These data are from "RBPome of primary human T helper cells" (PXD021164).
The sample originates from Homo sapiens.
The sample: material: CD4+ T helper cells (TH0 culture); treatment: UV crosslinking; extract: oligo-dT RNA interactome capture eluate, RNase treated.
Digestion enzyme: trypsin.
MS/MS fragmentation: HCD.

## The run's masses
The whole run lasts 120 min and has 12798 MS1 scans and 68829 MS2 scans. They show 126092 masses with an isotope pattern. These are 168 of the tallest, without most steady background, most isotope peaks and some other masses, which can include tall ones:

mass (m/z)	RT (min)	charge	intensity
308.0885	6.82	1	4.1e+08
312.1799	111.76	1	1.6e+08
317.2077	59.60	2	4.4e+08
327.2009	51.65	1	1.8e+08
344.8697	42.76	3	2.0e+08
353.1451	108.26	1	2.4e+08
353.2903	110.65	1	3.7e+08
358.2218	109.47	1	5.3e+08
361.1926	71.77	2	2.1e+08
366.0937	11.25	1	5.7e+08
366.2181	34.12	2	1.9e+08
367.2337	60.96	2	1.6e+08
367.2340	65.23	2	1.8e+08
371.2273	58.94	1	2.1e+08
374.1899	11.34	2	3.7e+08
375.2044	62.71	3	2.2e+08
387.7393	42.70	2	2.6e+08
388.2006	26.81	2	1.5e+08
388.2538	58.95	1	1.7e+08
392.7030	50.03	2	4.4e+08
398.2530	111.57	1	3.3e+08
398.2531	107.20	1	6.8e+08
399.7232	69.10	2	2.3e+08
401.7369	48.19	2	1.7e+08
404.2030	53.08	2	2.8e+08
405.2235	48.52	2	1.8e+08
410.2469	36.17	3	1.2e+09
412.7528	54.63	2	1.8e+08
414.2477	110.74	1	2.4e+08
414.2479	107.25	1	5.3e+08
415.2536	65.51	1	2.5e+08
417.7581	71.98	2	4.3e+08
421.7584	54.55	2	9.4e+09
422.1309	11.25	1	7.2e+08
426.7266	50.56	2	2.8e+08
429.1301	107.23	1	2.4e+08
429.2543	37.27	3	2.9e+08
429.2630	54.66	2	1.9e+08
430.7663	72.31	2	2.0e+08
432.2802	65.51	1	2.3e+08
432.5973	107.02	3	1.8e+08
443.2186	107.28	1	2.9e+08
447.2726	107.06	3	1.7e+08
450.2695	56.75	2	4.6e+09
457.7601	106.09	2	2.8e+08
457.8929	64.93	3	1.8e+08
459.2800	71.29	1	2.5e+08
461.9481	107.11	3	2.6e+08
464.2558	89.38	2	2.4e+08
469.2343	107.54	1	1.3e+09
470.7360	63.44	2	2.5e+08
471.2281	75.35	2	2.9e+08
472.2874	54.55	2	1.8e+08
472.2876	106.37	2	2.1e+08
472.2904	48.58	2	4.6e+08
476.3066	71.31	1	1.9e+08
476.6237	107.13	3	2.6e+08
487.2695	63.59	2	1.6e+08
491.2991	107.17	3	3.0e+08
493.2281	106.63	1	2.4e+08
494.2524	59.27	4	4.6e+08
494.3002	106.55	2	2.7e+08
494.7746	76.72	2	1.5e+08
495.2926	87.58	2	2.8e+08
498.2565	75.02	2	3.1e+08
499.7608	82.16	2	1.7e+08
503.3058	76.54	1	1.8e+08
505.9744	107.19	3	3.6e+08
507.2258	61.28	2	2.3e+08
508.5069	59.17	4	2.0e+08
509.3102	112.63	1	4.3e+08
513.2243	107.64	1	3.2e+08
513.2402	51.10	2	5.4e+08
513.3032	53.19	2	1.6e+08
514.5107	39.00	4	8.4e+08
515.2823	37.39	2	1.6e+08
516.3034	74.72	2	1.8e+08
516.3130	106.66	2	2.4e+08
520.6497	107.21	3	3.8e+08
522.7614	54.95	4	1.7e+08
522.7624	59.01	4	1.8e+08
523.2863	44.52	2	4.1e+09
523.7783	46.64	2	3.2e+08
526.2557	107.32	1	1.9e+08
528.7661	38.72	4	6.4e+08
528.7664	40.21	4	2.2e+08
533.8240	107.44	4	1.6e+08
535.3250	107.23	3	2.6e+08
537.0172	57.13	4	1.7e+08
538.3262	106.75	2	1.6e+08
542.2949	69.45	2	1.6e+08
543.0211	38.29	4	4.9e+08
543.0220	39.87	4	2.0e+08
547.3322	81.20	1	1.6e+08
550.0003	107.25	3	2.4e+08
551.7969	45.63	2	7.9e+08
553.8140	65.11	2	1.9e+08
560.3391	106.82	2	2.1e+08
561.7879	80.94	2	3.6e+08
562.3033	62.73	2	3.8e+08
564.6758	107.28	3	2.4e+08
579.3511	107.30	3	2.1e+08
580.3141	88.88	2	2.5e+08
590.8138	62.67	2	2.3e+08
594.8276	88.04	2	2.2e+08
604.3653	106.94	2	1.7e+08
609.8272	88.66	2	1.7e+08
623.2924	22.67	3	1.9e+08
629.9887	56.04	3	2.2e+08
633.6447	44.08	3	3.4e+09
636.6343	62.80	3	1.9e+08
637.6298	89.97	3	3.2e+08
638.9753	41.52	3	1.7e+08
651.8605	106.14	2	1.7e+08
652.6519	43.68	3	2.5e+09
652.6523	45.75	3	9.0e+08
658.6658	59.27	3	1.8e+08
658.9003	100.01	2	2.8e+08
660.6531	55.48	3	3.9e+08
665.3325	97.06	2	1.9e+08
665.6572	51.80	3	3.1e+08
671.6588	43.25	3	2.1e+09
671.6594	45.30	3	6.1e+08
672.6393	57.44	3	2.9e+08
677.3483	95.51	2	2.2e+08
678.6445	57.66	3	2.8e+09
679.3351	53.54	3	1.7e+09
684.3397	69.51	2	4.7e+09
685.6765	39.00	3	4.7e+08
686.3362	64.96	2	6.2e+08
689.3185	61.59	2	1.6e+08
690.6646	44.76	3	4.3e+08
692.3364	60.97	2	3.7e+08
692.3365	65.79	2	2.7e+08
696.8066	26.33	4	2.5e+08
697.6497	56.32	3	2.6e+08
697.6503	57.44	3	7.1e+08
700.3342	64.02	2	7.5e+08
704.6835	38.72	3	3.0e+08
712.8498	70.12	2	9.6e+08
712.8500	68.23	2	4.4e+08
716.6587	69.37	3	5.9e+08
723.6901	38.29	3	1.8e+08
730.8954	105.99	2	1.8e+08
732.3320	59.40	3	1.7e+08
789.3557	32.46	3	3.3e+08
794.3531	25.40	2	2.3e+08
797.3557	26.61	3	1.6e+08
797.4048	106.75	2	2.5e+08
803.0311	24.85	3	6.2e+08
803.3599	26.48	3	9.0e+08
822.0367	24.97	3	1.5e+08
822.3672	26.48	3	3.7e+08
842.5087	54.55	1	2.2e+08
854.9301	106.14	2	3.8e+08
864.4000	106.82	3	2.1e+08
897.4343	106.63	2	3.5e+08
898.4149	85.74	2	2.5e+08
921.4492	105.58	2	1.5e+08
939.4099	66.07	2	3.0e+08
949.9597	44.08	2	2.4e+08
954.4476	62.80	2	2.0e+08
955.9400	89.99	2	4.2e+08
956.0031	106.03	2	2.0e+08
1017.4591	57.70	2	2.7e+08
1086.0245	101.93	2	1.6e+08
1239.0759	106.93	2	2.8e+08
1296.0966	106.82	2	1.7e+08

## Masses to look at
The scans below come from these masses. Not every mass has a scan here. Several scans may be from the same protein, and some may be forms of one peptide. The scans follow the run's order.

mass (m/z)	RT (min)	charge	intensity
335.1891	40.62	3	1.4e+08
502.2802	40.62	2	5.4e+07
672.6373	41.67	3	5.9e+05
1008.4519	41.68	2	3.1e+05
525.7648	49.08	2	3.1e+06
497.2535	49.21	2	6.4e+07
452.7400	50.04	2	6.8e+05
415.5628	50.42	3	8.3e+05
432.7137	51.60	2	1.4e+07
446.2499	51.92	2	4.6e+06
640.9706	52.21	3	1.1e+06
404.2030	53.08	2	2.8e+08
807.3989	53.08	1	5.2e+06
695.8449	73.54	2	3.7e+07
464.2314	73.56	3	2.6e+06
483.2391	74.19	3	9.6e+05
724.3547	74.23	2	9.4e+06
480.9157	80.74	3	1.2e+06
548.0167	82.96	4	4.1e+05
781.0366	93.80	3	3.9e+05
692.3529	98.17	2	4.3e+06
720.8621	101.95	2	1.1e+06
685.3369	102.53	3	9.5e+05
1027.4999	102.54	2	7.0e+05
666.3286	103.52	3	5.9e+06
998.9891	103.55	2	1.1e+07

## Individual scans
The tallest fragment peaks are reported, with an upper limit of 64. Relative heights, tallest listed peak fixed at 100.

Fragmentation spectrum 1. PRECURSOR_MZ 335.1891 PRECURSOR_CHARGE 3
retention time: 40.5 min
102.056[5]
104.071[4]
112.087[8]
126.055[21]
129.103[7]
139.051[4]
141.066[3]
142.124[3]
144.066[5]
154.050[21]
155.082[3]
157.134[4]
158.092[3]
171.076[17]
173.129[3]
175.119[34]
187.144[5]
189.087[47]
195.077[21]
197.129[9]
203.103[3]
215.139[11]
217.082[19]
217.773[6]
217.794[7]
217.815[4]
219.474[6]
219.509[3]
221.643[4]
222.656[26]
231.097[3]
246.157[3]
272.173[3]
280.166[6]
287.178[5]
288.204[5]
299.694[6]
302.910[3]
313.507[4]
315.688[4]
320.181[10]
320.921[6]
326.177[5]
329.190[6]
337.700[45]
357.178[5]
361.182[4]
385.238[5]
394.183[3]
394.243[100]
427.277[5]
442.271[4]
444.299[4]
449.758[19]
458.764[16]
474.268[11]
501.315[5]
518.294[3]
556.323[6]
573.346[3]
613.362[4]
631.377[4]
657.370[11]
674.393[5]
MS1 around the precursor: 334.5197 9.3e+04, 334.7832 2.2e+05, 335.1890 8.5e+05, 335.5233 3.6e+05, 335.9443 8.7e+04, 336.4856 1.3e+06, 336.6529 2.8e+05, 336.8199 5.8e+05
Likeliest peptide: SEITELRR
Match confidence: 99%
Also possible: none close
Annotated peaks: 102.056 = immonium E | 112.087 = immonium R-17 | 158.092 = y1-17 | 175.119 = y1 | 187.144 = int. IT-28 | 189.087 = a2 | 197.129 = int. IT-18 | 203.103 = int. TE-28 | 215.139 = int. IT | 217.082 = b2 | 222.656 = y3^2 | 231.097 = int. TE | 287.178 = y4^2 | 337.700 = y5^2 | 385.238 = y6-18^2 | 394.243 = y6^2 | 427.277 = y3-17 | 444.299 = y3 | 449.758 = y7-18^2 | 458.764 = y7^2 | 556.323 = y4-17 | 573.346 = y4 | 657.370 = y5-17 | 674.393 = y5

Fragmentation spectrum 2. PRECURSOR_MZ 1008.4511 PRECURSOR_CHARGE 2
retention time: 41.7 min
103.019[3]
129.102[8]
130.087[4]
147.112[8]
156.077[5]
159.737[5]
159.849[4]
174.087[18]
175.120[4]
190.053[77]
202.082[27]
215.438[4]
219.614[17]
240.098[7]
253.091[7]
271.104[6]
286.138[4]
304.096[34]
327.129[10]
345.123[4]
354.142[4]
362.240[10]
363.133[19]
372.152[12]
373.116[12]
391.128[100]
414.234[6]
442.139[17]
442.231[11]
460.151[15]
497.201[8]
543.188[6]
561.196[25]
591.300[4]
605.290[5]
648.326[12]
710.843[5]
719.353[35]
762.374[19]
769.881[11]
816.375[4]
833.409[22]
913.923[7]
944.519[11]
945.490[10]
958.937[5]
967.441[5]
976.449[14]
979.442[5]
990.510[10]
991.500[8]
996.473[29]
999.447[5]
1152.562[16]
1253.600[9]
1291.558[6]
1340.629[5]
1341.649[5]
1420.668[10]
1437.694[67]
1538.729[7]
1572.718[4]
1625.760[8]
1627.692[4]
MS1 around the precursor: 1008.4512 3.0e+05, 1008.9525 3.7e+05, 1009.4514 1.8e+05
Likeliest peptide: [Acetyl]-M[Oxidation]NSSTPSTGVYANGNDSKK
Match confidence: 99%
Also possible: none close
Annotated peaks: 129.102 = y1-18 | 130.087 = y1-17 | 147.112 = y1 | 174.087 = int. NS-28 | 190.053 = b1 | 202.082 = int. NS | 240.098 = b2-64 | 286.138 = int. STP | 304.096 = b2 | 327.129 = b3-64 | 362.240 = y3 | 363.133 = a3 | 373.116 = b3-18 | 391.128 = b3 | 442.231 = int. PSTGV | 460.151 = b4-18 | 561.196 = b5-18 | 591.300 = y5 | 605.290 = int. PSTGVY | 648.326 = y6 | 710.843 = y14-17^2 | 719.353 = y14^2 | 762.374 = y7 | 769.881 = y15^2 | 816.375 = y8-17 | 833.409 = y8 | 913.923 = y18^2 | 976.449 = precursor-64^2 | 979.442 = y9-17 | 996.473 = y9 | 999.447 = precursor-18^2 | 1152.562 = y11 | 1253.600 = y12 | 1340.629 = y13 | 1420.668 = y14-17 | 1437.694 = y14 | 1538.729 = y15 | 1625.760 = y16

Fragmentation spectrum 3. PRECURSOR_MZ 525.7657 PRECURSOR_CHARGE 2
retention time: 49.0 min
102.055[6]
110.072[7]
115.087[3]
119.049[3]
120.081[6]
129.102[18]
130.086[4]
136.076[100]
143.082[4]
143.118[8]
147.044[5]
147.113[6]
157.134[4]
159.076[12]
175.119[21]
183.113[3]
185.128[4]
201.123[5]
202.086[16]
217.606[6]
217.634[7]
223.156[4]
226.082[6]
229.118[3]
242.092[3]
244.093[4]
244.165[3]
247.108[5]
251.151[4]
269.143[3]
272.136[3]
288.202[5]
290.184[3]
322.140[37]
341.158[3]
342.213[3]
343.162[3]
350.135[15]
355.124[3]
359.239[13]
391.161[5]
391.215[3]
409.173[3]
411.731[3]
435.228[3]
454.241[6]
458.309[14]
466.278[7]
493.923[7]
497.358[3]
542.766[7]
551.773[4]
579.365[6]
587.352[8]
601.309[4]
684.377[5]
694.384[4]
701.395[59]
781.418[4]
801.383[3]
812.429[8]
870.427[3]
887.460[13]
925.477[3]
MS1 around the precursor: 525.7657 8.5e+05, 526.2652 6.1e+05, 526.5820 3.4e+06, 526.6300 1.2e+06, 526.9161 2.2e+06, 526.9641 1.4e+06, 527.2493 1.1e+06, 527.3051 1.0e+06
Likeliest peptide: YE[Carbamidomethyl]NEVALR
Match confidence: 85%
Also possible: none close
Annotated peaks: 102.055 = immonium E | 136.076 = immonium Y | 157.134 = int. AL-28 | 175.119 = y1 | 185.128 = int. AL | 201.123 = int. EV-28 | 226.082 = int. NE-18 | 229.118 = int. EV | 244.093 = int. NE | 288.202 = y2 | 322.140 = a2 | 342.213 = y3-17 | 343.162 = int. NEV | 350.135 = b2 | 359.239 = y3 | 435.228 = y7-18^2 | 458.309 = y4 | 587.352 = y5 | 701.395 = y6 | 870.427 = y7-17 | 887.460 = y7

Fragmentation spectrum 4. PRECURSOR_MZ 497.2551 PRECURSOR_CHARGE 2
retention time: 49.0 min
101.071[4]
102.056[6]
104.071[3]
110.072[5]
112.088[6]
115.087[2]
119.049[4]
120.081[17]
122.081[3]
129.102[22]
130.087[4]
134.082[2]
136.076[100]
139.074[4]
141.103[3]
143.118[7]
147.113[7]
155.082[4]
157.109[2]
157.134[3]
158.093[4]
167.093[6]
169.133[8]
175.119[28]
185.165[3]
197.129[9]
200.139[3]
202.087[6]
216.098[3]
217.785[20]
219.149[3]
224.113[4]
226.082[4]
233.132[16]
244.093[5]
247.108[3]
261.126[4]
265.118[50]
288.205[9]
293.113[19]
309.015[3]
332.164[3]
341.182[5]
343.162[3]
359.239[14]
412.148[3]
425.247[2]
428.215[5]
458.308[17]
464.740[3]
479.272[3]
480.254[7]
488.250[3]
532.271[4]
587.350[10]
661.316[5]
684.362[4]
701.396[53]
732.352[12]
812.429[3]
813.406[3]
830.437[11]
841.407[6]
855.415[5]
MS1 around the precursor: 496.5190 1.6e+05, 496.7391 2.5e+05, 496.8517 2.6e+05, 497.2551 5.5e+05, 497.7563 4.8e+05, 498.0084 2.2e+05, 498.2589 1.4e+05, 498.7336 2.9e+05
Against scan 3, the neutral mass is about 57.02 Da lighter. The peaks in common include that scan's y1, y2, y3, y4, y5 and y6. Shifted by that mass: that scan's b2 to 293.113, y7 to 830.437.
Likeliest peptide: YENEVALR
Match confidence: 99%
Also possible: none close
Annotated peaks: 102.056 = immonium E | 112.088 = immonium R-17 | 136.076 = immonium Y | 157.109 = y1-18 | 158.093 = y1-17 | 175.119 = y1 | 216.098 = int. EN-28 | 226.082 = int. EN-18 | 244.093 = int. EN | 265.118 = a2 | 288.205 = y2 | 293.113 = b2 | 343.162 = int. NEV | 359.239 = y3 | 458.308 = y4 | 488.250 = precursor-18^2 | 587.350 = y5 | 684.362 = y6-17 | 701.396 = y6 | 812.429 = y7-18 | 813.406 = y7-17 | 830.437 = y7

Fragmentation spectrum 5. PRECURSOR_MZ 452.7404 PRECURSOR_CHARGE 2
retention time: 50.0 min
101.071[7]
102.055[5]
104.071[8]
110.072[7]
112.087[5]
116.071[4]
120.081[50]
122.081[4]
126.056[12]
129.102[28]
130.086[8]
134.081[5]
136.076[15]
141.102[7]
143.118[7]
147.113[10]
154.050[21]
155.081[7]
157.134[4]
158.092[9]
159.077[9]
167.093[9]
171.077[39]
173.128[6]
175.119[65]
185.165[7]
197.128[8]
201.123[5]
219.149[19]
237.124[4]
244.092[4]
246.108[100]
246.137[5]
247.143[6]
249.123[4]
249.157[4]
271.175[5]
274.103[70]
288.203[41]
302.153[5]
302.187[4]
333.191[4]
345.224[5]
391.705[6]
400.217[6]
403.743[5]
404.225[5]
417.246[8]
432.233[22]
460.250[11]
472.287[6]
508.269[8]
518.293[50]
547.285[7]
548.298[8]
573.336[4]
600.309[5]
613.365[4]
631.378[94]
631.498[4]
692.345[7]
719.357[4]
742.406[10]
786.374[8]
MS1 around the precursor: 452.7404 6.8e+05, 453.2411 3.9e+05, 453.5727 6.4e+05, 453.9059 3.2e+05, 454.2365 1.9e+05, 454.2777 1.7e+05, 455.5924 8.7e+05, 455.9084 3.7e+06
Likeliest peptide: [Carbamidomethyl]-SEITELR
Match confidence: 50%
Also possible: SE[Carbamidomethyl]ITELR (confidence 20%)
Localization is not certain.
Annotated peaks (first sequence): 102.055 = immonium E | 112.087 = immonium R-17 | 158.092 = y1-17 | 175.119 = y1 | 246.108 = a2 | 271.175 = y2-17 | 274.103 = b2 | 288.203 = y2 | 400.217 = y3-17 | 417.246 = y3 | 518.293 = y4 | 613.365 = y5-18 | 631.378 = y5 | 742.406 = y6-18

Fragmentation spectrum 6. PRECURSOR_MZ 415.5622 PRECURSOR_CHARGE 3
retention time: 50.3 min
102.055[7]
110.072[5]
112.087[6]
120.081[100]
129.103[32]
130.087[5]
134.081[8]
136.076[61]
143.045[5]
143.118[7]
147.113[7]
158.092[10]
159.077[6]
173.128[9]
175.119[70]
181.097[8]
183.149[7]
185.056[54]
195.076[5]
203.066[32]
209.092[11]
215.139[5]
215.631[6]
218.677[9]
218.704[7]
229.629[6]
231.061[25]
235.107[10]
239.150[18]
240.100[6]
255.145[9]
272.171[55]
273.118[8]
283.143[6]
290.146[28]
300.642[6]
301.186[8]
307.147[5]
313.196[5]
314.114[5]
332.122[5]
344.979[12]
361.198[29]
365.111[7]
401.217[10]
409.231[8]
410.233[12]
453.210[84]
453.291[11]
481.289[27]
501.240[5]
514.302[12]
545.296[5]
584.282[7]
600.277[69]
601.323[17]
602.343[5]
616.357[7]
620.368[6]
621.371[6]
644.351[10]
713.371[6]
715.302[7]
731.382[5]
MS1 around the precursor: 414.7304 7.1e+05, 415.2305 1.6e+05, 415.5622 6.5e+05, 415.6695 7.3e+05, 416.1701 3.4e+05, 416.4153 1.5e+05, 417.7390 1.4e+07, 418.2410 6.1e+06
Likeliest peptide: [Carbamidomethyl]-VRPAYSLEPR
Match confidence: 50%
Also possible: none close
Annotated peaks: 102.055 = immonium E | 112.087 = immonium R-17 | 129.103 = a1 | 136.076 = immonium Y | 158.092 = y1-17 | 175.119 = y1 | 255.145 = y2-17 | 272.171 = y2 | 313.196 = b2 | 401.217 = y3 | 453.291 = a4 | 481.289 = b4 | 514.302 = y4 | 601.323 = y5 | 616.357 = a5 | 644.351 = b5 | 713.371 = b6-18 | 731.382 = b6

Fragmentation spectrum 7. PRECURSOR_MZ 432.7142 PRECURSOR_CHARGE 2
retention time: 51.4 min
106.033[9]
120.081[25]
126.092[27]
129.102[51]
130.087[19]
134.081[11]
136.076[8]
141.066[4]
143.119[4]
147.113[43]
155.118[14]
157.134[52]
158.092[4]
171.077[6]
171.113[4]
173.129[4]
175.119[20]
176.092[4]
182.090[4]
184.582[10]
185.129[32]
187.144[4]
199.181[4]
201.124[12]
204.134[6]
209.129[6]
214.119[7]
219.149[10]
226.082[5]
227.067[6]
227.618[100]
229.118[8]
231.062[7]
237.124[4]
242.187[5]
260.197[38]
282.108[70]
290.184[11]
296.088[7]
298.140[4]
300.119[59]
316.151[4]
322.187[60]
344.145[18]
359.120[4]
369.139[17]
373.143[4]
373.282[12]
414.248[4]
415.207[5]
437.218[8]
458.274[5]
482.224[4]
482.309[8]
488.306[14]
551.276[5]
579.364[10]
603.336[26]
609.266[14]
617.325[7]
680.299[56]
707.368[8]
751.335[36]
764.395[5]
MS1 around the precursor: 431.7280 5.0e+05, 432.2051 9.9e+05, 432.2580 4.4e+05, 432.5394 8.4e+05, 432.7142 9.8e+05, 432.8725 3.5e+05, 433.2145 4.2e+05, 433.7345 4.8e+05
Likeliest peptide: LAAD[Carbamidomethyl]DFR
Match confidence: 70%
Also possible: none close
Annotated peaks: 120.081 = immonium F | 157.134 = a2 | 158.092 = y1-17 | 175.119 = y1 | 185.129 = b2 | 322.187 = y2 | 359.120 = int. AD[Carbamidomethyl]D | 437.218 = y3 | 609.266 = y4 | 680.299 = y5 | 751.335 = y6

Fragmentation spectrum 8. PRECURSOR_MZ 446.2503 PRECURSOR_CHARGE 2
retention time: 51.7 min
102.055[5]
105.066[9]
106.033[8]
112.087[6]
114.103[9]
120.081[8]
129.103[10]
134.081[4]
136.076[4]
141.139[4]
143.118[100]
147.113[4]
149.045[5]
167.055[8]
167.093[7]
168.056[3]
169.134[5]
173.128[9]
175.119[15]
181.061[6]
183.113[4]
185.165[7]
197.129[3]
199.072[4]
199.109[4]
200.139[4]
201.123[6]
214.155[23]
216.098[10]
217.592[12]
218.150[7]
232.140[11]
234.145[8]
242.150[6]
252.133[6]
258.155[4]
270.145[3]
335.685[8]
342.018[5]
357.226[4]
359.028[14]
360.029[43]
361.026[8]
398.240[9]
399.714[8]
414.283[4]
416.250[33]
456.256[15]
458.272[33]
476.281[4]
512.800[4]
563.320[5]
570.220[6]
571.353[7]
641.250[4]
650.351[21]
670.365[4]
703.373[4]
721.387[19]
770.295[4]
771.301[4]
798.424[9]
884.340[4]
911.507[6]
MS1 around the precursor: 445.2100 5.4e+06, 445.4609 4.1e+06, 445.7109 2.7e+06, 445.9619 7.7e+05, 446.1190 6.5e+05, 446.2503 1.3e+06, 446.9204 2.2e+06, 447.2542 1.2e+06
Likeliest peptide: [Carbamidomethyl]-IASFPTAK
Match confidence: 90%
Also possible: none close
Annotated peaks: 120.081 = immonium F | 129.103 = y1-18 | 143.118 = a1 | 147.113 = y1 | 200.139 = y2-18 | 201.123 = y2-17 | 214.155 = a2 | 218.150 = y2 | 242.150 = b2 | 252.133 = int. PTA-18 | 270.145 = int. PTA | 398.240 = y4-18 | 416.250 = y4 | 563.320 = y5 | 650.351 = y6 | 703.373 = y7-18 | 721.387 = y7

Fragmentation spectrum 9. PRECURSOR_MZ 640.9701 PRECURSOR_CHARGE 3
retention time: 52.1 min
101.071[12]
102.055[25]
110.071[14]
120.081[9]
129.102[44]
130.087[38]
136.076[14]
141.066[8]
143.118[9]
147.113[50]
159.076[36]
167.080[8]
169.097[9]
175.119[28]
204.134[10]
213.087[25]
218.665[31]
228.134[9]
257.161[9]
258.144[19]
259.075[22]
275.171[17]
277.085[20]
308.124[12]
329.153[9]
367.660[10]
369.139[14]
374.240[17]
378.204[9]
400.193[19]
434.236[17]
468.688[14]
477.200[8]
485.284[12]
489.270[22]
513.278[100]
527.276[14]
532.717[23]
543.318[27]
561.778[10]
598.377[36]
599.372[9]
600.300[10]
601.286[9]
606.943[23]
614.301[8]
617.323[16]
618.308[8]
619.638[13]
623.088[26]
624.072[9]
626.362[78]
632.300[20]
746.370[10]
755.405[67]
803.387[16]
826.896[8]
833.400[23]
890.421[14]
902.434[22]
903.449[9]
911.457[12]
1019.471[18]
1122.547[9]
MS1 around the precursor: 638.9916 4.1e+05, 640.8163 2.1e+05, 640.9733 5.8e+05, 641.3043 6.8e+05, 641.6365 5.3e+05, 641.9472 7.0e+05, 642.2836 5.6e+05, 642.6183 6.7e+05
Likeliest peptide: RGDALIEM[Oxidation]E[Carbamidomethyl]SEQDVQK
Match confidence: 45%
Also possible: RGDALIEM[Oxidation]ESE[Carbamidomethyl]QDVQK (confidence 30%)
Localization is not certain.
Annotated peaks (first sequence): 101.071 = immonium Q | 102.055 = immonium E | 129.102 = y1-18 | 130.087 = y1-17 | 147.113 = y1 | 228.134 = int. VQ | 257.161 = y2-18 | 258.144 = y2-17 | 259.075 = int. EM[Oxidation]-18 | 275.171 = y2 | 277.085 = int. EM[Oxidation] | 329.153 = b3 | 374.240 = y3 | 378.204 = b7^2 | 400.193 = b4 | 485.284 = a5 | 489.270 = y4 | 513.278 = b5 | 600.300 = y5-17 | 617.323 = y5 | 619.638 = precursor-64^3 | 626.362 = b6 | 746.370 = y6 | 755.405 = b7 | 833.400 = y7 | 902.434 = b8 | 1019.471 = y8

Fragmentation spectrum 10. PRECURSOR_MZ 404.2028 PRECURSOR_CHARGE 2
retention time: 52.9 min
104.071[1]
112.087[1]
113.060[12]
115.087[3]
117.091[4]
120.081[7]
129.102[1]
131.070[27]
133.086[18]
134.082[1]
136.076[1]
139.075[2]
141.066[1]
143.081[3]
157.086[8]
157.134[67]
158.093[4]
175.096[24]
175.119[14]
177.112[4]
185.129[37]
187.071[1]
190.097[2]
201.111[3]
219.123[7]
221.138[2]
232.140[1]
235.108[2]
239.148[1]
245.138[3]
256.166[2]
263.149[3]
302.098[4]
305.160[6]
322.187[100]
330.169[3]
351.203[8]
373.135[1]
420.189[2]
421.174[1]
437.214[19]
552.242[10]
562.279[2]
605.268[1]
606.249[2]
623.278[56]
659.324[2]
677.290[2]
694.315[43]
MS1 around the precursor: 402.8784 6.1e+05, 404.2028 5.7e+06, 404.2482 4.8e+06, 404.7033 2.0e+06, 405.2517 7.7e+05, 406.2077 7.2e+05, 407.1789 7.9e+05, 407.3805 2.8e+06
Likeliest peptide: LAADDFR
Match confidence: 99%
Also possible: none close
Annotated peaks: 112.087 = immonium R-17 | 115.087 = int. AA-28 | 120.081 = immonium F | 143.081 = int. AA | 157.134 = a2 | 158.093 = y1-17 | 175.119 = y1 | 185.129 = b2 | 187.071 = int. AD | 256.166 = b3 | 302.098 = int. ADD | 305.160 = y2-17 | 322.187 = y2 | 373.135 = int. AADD | 420.189 = y3-17 | 437.214 = y3 | 552.242 = y4 | 605.268 = y5-18 | 606.249 = y5-17 | 623.278 = y5 | 677.290 = y6-17 | 694.315 = y6

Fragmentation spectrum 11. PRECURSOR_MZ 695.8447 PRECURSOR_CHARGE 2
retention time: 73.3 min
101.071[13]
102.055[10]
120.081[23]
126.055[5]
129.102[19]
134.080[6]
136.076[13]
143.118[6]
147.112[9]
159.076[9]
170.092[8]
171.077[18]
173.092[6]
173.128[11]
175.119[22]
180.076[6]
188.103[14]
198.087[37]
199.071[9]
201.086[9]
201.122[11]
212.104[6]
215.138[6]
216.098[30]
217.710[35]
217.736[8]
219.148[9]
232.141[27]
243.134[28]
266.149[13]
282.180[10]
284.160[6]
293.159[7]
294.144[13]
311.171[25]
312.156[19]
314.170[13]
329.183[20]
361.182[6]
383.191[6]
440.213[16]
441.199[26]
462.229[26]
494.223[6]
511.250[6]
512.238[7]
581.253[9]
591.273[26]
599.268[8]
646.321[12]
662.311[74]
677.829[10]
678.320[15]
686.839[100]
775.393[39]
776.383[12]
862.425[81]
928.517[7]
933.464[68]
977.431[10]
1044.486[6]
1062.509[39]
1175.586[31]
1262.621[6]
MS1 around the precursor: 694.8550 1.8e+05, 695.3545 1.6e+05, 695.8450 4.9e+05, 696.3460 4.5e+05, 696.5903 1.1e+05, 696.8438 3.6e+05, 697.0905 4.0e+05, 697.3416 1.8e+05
Likeliest peptide: QSLEASLAETEGR
Match confidence: 99%
Also possible: none close
Annotated peaks: 101.071 = a1 | 102.055 = immonium E | 159.076 = int. AS | 173.092 = int. EA-28 | 173.128 = int. SL-28 | 175.119 = y1 | 188.103 = a2 | 198.087 = b2-18 | 199.071 = b2-17 | 201.086 = int. EA | 201.122 = int. SL | 215.138 = int. LE-28 | 216.098 = b2 | 232.141 = y2 | 243.134 = int. LE | 311.171 = b3-18 | 312.156 = b3-17 | 314.170 = int. LEA | 329.183 = b3 | 361.182 = y3 | 440.213 = b4-18 | 441.199 = b4-17 | 462.229 = y4 | 511.250 = b5-18 | 512.238 = b5-17 | 591.273 = y5 | 599.268 = b6-17 | 662.311 = y6 | 686.839 = precursor-18^2 | 775.393 = y7 | 862.425 = y8 | 933.464 = y9 | 1044.486 = y10-18 | 1062.509 = y10 | 1175.586 = y11 | 1262.621 = y12

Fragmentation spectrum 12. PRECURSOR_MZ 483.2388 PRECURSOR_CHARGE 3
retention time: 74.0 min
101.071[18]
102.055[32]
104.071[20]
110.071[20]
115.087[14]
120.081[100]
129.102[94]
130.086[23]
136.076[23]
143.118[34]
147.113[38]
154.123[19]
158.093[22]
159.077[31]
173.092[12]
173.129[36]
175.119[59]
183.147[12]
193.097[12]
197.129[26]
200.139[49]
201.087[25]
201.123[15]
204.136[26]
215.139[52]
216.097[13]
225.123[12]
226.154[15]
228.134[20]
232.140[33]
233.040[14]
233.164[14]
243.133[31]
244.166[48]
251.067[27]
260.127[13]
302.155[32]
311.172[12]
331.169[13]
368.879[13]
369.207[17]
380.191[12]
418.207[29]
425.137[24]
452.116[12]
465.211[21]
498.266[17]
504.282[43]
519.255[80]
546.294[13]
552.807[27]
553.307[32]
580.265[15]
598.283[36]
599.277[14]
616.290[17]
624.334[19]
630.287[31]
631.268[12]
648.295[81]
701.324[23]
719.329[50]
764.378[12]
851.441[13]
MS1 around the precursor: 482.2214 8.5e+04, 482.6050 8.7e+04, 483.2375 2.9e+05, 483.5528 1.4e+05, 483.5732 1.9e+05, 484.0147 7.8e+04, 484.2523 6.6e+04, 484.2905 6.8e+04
Against scan 11, this peptide measures about 57.02 Da heavier. Recurring here: that scan's b2, y1 and y2. Shifted by that mass: scan 11's y3 to 418.207, y4 to 519.255, y5 to 648.295, y6 to 719.329.
Likeliest peptide: QSLEASLAETE[Carbamidomethyl]GR
Match confidence: 90%
Also possible: none close
Annotated peaks: 101.071 = a1 | 102.055 = immonium E | 158.093 = y1-17 | 175.119 = y1 | 216.097 = b2 | 232.140 = y2 | 260.127 = y4^2 | 311.172 = b3-18 | 418.207 = y3 | 519.255 = y4 | 598.283 = b6-18 | 616.290 = b6 | 630.287 = y5-18 | 631.268 = y5-17 | 648.295 = y5 | 701.324 = y6-18 | 719.329 = y6

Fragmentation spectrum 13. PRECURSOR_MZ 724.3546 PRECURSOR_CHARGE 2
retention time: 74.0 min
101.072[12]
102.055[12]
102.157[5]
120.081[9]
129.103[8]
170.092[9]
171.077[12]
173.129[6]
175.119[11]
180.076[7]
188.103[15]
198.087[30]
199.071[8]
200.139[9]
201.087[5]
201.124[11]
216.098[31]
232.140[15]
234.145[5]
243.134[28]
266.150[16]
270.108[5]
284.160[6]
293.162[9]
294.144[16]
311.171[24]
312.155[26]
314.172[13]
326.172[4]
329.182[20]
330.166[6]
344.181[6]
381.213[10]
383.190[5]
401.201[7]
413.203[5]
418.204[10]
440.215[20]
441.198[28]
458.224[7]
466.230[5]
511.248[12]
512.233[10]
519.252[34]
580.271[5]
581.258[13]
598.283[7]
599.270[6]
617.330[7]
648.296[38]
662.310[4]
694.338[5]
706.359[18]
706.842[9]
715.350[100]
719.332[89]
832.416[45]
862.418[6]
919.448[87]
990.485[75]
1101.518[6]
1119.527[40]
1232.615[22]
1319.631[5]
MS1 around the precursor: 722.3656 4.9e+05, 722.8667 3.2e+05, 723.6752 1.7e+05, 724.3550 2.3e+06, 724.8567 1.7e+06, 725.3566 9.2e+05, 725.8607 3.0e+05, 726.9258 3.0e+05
Same neutral mass as scan 12, at another charge and at about the same time. The peaks in common include scan 12's b2, y1, y2, y3, y4, y5 and y6.
Likeliest peptide: QSLEASLAETE[Carbamidomethyl]GR
Match confidence: 90%
Also possible: none close
Annotated peaks: 101.072 = a1 | 102.055 = immonium E | 173.129 = int. SL-28 | 175.119 = y1 | 188.103 = a2 | 198.087 = b2-18 | 199.071 = b2-17 | 201.087 = int. EA | 201.124 = int. SL | 216.098 = b2 | 232.140 = y2 | 243.134 = int. LE | 311.171 = b3-18 | 312.155 = b3-17 | 314.172 = int. LEA | 329.182 = b3 | 330.166 = int. SLE | 401.201 = int. SLEA | 418.204 = y3 | 440.215 = b4-18 | 441.198 = b4-17 | 458.224 = b4 | 511.248 = b5-18 | 512.233 = b5-17 | 519.252 = y4 | 598.283 = b6-18 | 599.270 = b6-17 | 648.296 = y5 | 715.350 = precursor-18^2 | 719.332 = y6 | 832.416 = y7 | 919.448 = y8 | 990.485 = y9 | 1101.518 = y10-18 | 1119.527 = y10 | 1232.615 = y11

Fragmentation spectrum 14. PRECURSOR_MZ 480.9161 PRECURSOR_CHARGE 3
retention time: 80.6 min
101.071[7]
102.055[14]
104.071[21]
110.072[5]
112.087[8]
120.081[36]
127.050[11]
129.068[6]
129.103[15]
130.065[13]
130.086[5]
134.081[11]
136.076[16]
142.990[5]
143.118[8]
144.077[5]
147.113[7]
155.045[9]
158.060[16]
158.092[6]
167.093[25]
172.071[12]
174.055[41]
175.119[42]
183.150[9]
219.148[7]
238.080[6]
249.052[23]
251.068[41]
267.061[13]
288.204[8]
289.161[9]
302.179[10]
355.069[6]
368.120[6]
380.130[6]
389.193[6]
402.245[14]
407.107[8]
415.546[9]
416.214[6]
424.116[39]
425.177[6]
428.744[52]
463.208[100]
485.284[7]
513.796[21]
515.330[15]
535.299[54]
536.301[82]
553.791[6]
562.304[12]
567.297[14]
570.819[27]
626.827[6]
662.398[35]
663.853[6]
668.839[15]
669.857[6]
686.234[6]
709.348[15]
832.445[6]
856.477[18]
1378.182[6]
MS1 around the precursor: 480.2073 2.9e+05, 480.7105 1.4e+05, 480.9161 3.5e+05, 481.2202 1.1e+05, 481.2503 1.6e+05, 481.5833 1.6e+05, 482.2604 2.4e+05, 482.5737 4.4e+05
Likeliest peptide: NGENGIH[Carbamidomethyl]FLLNR
Match confidence: 90%
Also possible: none close
Annotated peaks: 102.055 = immonium E | 110.072 = immonium H | 112.087 = immonium R-17 | 120.081 = immonium F | 144.077 = a2 | 155.045 = b2-17 | 158.092 = y1-17 | 172.071 = b2 | 175.119 = y1 | 289.161 = y2 | 402.245 = y3 | 428.744 = y6^2 | 485.284 = y7^2 | 513.796 = y8^2 | 515.330 = y4 | 562.304 = y9-17^2 | 570.819 = y9^2 | 626.827 = y10-17^2 | 662.398 = y5 | 663.853 = y11^2 | 856.477 = y6

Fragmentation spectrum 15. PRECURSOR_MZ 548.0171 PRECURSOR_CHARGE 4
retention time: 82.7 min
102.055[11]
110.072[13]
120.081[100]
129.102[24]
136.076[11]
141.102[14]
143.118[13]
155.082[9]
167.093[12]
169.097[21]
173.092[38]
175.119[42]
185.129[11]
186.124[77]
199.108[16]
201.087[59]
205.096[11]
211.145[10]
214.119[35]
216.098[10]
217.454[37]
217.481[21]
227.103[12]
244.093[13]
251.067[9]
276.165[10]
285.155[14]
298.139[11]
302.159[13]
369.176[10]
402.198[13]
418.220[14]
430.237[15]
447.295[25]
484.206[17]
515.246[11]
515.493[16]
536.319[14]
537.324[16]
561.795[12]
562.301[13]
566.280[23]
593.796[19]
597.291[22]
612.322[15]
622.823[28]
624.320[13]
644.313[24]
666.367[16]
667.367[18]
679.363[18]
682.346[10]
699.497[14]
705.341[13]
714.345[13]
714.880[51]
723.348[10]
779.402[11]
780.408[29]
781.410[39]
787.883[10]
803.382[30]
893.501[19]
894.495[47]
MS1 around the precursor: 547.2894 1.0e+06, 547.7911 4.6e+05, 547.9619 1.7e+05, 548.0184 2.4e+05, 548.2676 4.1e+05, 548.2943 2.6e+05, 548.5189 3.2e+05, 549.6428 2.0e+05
Likeliest peptide: LPEAADFGTTSSLH[Carbamidomethyl]FVHM[Oxidation]R
Match confidence: 30%
Also possible: LPEAADFGTTSSLHFVH[Carbamidomethyl]M[Oxidation]R (confidence 5%)
Localization is not certain.
Annotated peaks (first sequence): 102.055 = immonium E | 110.072 = immonium H | 120.081 = immonium F | 175.119 = y1 | 211.145 = b2 | 298.139 = int. PEA | 369.176 = int. PEAA | 484.206 = int. PEAAD | 561.795 = y9-64^2 | 562.301 = y9-64^2+i | 593.796 = y9^2 | 597.291 = b6 | 612.322 = y10-64^2 | 644.313 = y10^2 | 705.341 = y5 | 714.345 = y12-18^2 | 723.348 = y12^2 | 787.883 = y13-18^2

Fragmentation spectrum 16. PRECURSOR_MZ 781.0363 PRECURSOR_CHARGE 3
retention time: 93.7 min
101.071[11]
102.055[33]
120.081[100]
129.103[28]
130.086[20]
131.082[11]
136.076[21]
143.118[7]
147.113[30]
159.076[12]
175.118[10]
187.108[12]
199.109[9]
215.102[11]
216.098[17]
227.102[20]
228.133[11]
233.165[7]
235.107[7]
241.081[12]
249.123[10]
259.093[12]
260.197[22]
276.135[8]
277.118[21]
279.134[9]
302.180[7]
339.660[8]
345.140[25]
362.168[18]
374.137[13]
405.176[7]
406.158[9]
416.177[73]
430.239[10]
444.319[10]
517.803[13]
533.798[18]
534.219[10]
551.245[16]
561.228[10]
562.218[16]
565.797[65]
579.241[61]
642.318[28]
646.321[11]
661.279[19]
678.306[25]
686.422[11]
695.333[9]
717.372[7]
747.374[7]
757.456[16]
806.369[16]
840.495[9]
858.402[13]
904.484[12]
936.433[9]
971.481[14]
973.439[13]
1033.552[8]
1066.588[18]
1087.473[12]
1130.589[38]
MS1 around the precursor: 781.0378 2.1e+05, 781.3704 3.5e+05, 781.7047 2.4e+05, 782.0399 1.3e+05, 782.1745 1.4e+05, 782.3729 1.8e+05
Likeliest peptide: [Carbamidomethyl]-TGEAYVQFEEPEM[Oxidation]ANQALLK
Match confidence: 85%
Also possible: none close
Annotated peaks: 101.071 = immonium Q | 102.055 = immonium E | 120.081 = immonium F | 129.103 = y1-18 | 130.086 = y1-17 | 131.082 = a1 | 136.076 = immonium Y | 147.113 = y1 | 159.076 = b1 | 199.109 = int. EP-28 | 216.098 = b2 | 227.102 = int. EP | 228.133 = int. VQ | 235.107 = int. AY | 241.081 = int. EE-18 | 249.123 = int. FE-28 | 259.093 = int. EE | 260.197 = y2 | 276.135 = int. QF | 277.118 = int. FE | 345.140 = b3 | 374.137 = int. PEM[Oxidation] | 405.176 = int. QFE | 406.158 = int. FEE | 416.177 = b4 | 444.319 = y4 | 533.798 = y10-64^2 | 534.219 = int. QFEE | 551.245 = a5 | 561.228 = b5-18 | 565.797 = y10^2 | 579.241 = b5 | 678.306 = b6 | 686.422 = y6 | 757.456 = y7 | 806.369 = b7 | 840.495 = y8-64 | 904.484 = y8 | 1066.588 = y10-64 | 1130.589 = y10

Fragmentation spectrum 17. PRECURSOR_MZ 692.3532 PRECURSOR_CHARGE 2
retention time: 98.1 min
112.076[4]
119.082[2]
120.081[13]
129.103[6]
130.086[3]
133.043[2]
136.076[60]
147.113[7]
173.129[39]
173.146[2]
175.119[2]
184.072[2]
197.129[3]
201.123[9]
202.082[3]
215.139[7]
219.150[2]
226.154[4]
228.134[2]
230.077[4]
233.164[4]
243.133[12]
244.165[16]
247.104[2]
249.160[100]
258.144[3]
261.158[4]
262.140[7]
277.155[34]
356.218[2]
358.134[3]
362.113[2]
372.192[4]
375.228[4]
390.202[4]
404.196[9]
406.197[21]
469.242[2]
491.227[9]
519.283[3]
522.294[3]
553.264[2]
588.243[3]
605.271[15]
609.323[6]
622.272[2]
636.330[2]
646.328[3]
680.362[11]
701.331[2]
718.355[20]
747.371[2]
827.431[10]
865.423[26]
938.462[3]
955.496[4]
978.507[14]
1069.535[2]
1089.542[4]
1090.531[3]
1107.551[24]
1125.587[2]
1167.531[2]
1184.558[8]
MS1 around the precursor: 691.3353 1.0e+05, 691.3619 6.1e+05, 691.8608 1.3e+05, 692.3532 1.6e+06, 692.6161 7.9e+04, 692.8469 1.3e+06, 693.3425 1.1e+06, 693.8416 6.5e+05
Likeliest peptide: YIELFLNSC[Carbamidomethyl]PK
Match confidence: 99%
Also possible: none close
Annotated peaks: 120.081 = immonium F | 129.103 = y1-18 | 130.086 = y1-17 | 133.043 = immonium C(cam) | 136.076 = immonium Y | 147.113 = y1 | 184.072 = int. NS-18 | 202.082 = int. NS | 215.139 = int. IE-28 | 226.154 = y2-18 | 228.134 = int. LN | 233.164 = int. LF-28 | 243.133 = int. IE | 244.165 = y2 | 249.160 = a2 | 261.158 = int. LF | 277.155 = b2 | 356.218 = int. IEL | 362.113 = int. NSC[Carbamidomethyl] | 372.192 = int. ELF-18 | 390.202 = int. ELF | 404.196 = y3 | 406.197 = b3 | 491.227 = y4 | 519.283 = b4 | 588.243 = y5-17 | 605.271 = y5 | 701.331 = y6-17 | 718.355 = y6 | 865.423 = y7 | 978.507 = y8 | 1089.542 = y9-18 | 1090.531 = y9-17 | 1107.551 = y9
Probable co-eluting peptide: SLNNQFASFIDK, 2+, precursor 692.35. Ions: 201.123 = b2 | 262.140 = y2 | 522.294 = y4 | 609.323 = y5 | 680.362 = y6 | 827.431 = y7 | 1069.535 = y9

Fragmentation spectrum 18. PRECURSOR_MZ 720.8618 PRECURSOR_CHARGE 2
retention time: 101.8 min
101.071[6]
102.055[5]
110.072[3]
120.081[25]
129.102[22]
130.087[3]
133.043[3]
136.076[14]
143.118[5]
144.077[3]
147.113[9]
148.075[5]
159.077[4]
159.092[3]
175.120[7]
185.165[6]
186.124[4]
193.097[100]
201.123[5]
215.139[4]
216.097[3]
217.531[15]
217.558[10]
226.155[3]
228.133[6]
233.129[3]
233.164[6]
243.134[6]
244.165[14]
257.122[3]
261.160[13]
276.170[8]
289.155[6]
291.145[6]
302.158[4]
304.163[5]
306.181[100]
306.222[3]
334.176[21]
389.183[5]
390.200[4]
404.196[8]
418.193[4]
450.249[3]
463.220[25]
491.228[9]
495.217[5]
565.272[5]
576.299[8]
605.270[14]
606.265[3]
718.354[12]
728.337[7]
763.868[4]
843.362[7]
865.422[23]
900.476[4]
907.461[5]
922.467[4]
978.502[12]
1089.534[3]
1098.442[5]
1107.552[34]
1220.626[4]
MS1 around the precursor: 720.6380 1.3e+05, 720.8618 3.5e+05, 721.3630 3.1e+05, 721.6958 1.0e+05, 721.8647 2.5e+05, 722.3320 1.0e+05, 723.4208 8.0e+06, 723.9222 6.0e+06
Relative to scan 17, this peptide measures about 57.02 Da heavier. The peaks in common include that scan's y2, y3, y4, y5, y6, y7, y8 and y9. Moved by the same mass: scan 17's b2 to 334.176, b3 to 463.220, b4 to 576.299.
Likeliest peptide: [Carbamidomethyl]-YIELFLNSC[Carbamidomethyl]PK
Match confidence: 85%
Also possible: none close
Annotated peaks: 102.055 = immonium E | 120.081 = immonium F | 129.102 = y1-18 | 130.087 = y1-17 | 133.043 = immonium C(cam) | 136.076 = immonium Y | 147.113 = y1 | 193.097 = a1 | 215.139 = int. IE-28 | 226.155 = y2-18 | 228.133 = int. LN | 233.164 = int. LF-28 | 243.134 = int. IE | 244.165 = y2 | 261.160 = int. LF | 306.181 = a2 | 334.176 = b2 | 390.200 = int. ELF | 404.196 = y3 | 463.220 = b3 | 491.228 = y4 | 576.299 = b4 | 605.270 = y5 | 718.354 = y6 | 865.422 = y7 | 978.502 = y8 | 1089.534 = y9-18 | 1107.552 = y9 | 1220.626 = y10

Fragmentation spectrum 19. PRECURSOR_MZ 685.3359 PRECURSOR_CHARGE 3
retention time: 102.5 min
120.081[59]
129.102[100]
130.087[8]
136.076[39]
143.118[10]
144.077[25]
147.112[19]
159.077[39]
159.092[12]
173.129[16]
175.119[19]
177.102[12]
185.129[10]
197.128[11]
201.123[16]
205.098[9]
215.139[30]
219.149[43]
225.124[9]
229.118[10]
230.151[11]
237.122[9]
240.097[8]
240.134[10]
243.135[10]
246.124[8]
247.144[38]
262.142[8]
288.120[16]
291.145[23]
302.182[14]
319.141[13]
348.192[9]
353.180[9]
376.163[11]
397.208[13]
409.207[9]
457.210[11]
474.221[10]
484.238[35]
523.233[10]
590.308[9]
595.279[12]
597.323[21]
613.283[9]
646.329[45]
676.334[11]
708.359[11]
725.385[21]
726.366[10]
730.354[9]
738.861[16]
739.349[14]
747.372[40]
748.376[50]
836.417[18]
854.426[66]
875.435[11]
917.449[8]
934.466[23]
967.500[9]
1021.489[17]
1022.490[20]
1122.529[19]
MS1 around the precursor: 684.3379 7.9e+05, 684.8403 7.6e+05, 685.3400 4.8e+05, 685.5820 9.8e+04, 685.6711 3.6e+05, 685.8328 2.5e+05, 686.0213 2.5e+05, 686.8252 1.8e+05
Likeliest peptide: ELTTE[Carbamidomethyl]IDNNIEQISSYK
Match confidence: 65%
Also possible: none close
Annotated peaks: 129.102 = y1-18 | 130.087 = y1-17 | 136.076 = immonium Y | 147.112 = y1 | 215.139 = a2 | 225.124 = b2-18 | 243.135 = b2 | 397.208 = y3 | 484.238 = y4 | 597.323 = y5 | 613.283 = b5-18 | 708.359 = y6-17 | 725.385 = y6 | 726.366 = b6-18 | 836.417 = y7-18 | 854.426 = y7 | 967.500 = y8

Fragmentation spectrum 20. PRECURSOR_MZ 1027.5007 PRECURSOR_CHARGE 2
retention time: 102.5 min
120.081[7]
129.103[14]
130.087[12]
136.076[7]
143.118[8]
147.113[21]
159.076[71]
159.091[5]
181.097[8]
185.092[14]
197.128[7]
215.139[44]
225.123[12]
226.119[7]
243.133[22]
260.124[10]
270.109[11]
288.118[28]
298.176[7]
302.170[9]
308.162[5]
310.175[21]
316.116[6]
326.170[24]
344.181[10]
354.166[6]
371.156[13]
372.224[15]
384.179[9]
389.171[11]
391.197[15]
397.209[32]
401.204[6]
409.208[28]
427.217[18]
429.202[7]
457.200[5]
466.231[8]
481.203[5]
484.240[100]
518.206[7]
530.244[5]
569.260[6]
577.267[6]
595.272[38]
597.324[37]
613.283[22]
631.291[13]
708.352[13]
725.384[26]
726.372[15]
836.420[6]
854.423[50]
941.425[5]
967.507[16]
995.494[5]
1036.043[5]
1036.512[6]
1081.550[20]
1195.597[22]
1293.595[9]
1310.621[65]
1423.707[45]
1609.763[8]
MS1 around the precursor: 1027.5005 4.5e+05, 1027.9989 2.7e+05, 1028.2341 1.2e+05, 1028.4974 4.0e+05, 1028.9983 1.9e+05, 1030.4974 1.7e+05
Likeliest peptide: unknown

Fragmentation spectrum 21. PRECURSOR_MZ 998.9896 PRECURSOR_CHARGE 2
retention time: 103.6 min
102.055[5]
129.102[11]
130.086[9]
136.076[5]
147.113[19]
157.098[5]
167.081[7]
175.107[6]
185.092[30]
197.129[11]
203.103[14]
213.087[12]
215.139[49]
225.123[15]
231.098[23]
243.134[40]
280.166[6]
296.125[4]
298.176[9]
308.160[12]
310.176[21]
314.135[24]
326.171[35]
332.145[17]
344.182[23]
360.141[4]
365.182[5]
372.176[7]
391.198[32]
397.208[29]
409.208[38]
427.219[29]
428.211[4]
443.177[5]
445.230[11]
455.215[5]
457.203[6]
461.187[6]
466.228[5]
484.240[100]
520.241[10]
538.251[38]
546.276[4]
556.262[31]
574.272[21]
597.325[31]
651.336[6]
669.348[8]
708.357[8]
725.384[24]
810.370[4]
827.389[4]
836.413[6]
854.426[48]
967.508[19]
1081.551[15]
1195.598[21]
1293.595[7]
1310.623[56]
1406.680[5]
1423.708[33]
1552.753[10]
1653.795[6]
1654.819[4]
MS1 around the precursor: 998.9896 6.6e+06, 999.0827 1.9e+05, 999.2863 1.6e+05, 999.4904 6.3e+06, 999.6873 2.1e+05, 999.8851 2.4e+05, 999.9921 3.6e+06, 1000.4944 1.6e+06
Likeliest peptide: ELTTEIDNNIEQISSYK
Match confidence: 99%
Also possible: none close
Annotated peaks: 102.055 = a1 | 129.102 = y1-18 | 130.086 = y1-17 | 136.076 = immonium Y | 147.113 = y1 | 175.107 = int. TT-28 | 185.092 = int. TT-18 | 203.103 = int. TT | 213.087 = int. TE-18 | 215.139 = a2 | 225.123 = b2-18 | 231.098 = int. TE | 243.134 = b2 | 310.176 = y2 | 314.135 = int. TTE-18 | 326.171 = b3-18 | 332.145 = int. TTE | 344.182 = b3 | 397.208 = y3 | 427.219 = b4-18 | 445.230 = b4 | 457.203 = int. IDNN | 466.228 = y4-18 | 484.240 = y4 | 546.276 = a5 | 556.262 = b5-18 | 574.272 = b5 | 597.325 = y5 | 669.348 = b6-18 | 708.357 = y6-17 | 725.384 = y6 | 836.413 = y7-18 | 854.426 = y7 | 967.508 = y8 | 1081.551 = y9 | 1195.598 = y10 | 1293.595 = y11-17 | 1310.623 = y11 | 1406.680 = y12-17 | 1423.708 = y12 | 1552.753 = y13 | 1653.795 = y14

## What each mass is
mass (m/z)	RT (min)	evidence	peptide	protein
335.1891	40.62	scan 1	SEITELRR	KRT10 (or a close relative), a contaminant
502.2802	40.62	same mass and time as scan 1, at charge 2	SEITELRR	KRT10 (or a close relative), a contaminant
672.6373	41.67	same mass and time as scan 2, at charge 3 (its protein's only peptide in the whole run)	[Acetyl]-M[Oxidation]NSSTPSTGVYANGNDSKK	PTBP3 (or a close relative) (rests on one peptide)
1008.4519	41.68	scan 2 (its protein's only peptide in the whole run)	[Acetyl]-M[Oxidation]NSSTPSTGVYANGNDSKK	PTBP3 (or a close relative) (rests on one peptide)
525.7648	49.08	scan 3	YE[Carbamidomethyl]NEVALR	KRT10 (or a close relative), a contaminant
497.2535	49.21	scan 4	YENEVALR	KRT10 (or a close relative), a contaminant
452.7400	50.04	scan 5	[Carbamidomethyl]-SEITELR (uncertain)	KRT10 (or a close relative), a contaminant, if the peptide is right
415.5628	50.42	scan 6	[Carbamidomethyl]-VRPAYSLEPR (uncertain)	RBM15, if the peptide is right
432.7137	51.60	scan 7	LAAD[Carbamidomethyl]DFR (uncertain)	KRT10 (or a close relative), a contaminant, if the peptide is right
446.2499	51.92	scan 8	[Carbamidomethyl]-IASFPTAK	GRSF1
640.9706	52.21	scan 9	RGDALIEM[Oxidation]E[Carbamidomethyl]SEQDVQK (only a guess)	GRSF1, if the peptide is right
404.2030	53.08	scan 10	LAADDFR	KRT10 (or a close relative), a contaminant
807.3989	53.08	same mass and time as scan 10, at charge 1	LAADDFR	KRT10 (or a close relative), a contaminant
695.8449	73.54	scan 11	QSLEASLAETEGR	KRT10 (or a close relative), a contaminant
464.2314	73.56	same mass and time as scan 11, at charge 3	QSLEASLAETEGR	KRT10 (or a close relative), a contaminant
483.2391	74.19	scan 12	QSLEASLAETE[Carbamidomethyl]GR	KRT10 (or a close relative), a contaminant
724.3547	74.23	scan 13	QSLEASLAETE[Carbamidomethyl]GR	KRT10 (or a close relative), a contaminant
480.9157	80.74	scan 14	NGENGIH[Carbamidomethyl]FLLNR	GRSF1
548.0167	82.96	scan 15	LPEAADFGTTSSLH[Carbamidomethyl]FVHM[Oxidation]R (only a guess)	GRSF1, if the peptide is right
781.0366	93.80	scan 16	[Carbamidomethyl]-TGEAYVQFEEPEM[Oxidation]ANQALLK	GRSF1
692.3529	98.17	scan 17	YIELFLNSC[Carbamidomethyl]PK	GRSF1
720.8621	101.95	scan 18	[Carbamidomethyl]-YIELFLNSC[Carbamidomethyl]PK	GRSF1
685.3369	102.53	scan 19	ELTTE[Carbamidomethyl]IDNNIEQISSYK (uncertain)	KRT10 (or a close relative), a contaminant, if the peptide is right
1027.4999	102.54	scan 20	unassigned	-
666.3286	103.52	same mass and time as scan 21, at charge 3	ELTTEIDNNIEQISSYK	KRT10 (or a close relative), a contaminant
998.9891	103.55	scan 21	ELTTEIDNNIEQISSYK	KRT10 (or a close relative), a contaminant

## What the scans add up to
- Scans 1, 3, 4, 10, 11, 12, 13 and 21: 5 peptides of Keratin, type I cytoskeletal 10 (KRT10, P13645), a common contaminant. These scans cover residues 229-235, 238-245, 346-370 and 387-399 of its 584 residues. 1 of the peptides could also come from a close relative. Scans 5, 7 and 19 may belong here too.
- Scans 8, 14, 16, 17 and 18: 4 peptides of G-rich sequence factor 1 (GRSF1, Q12849). These scans cover residues 177-188, 290-309, 341-348 and 468-478 of its 480 residues. Scans 9 and 15 may belong here too.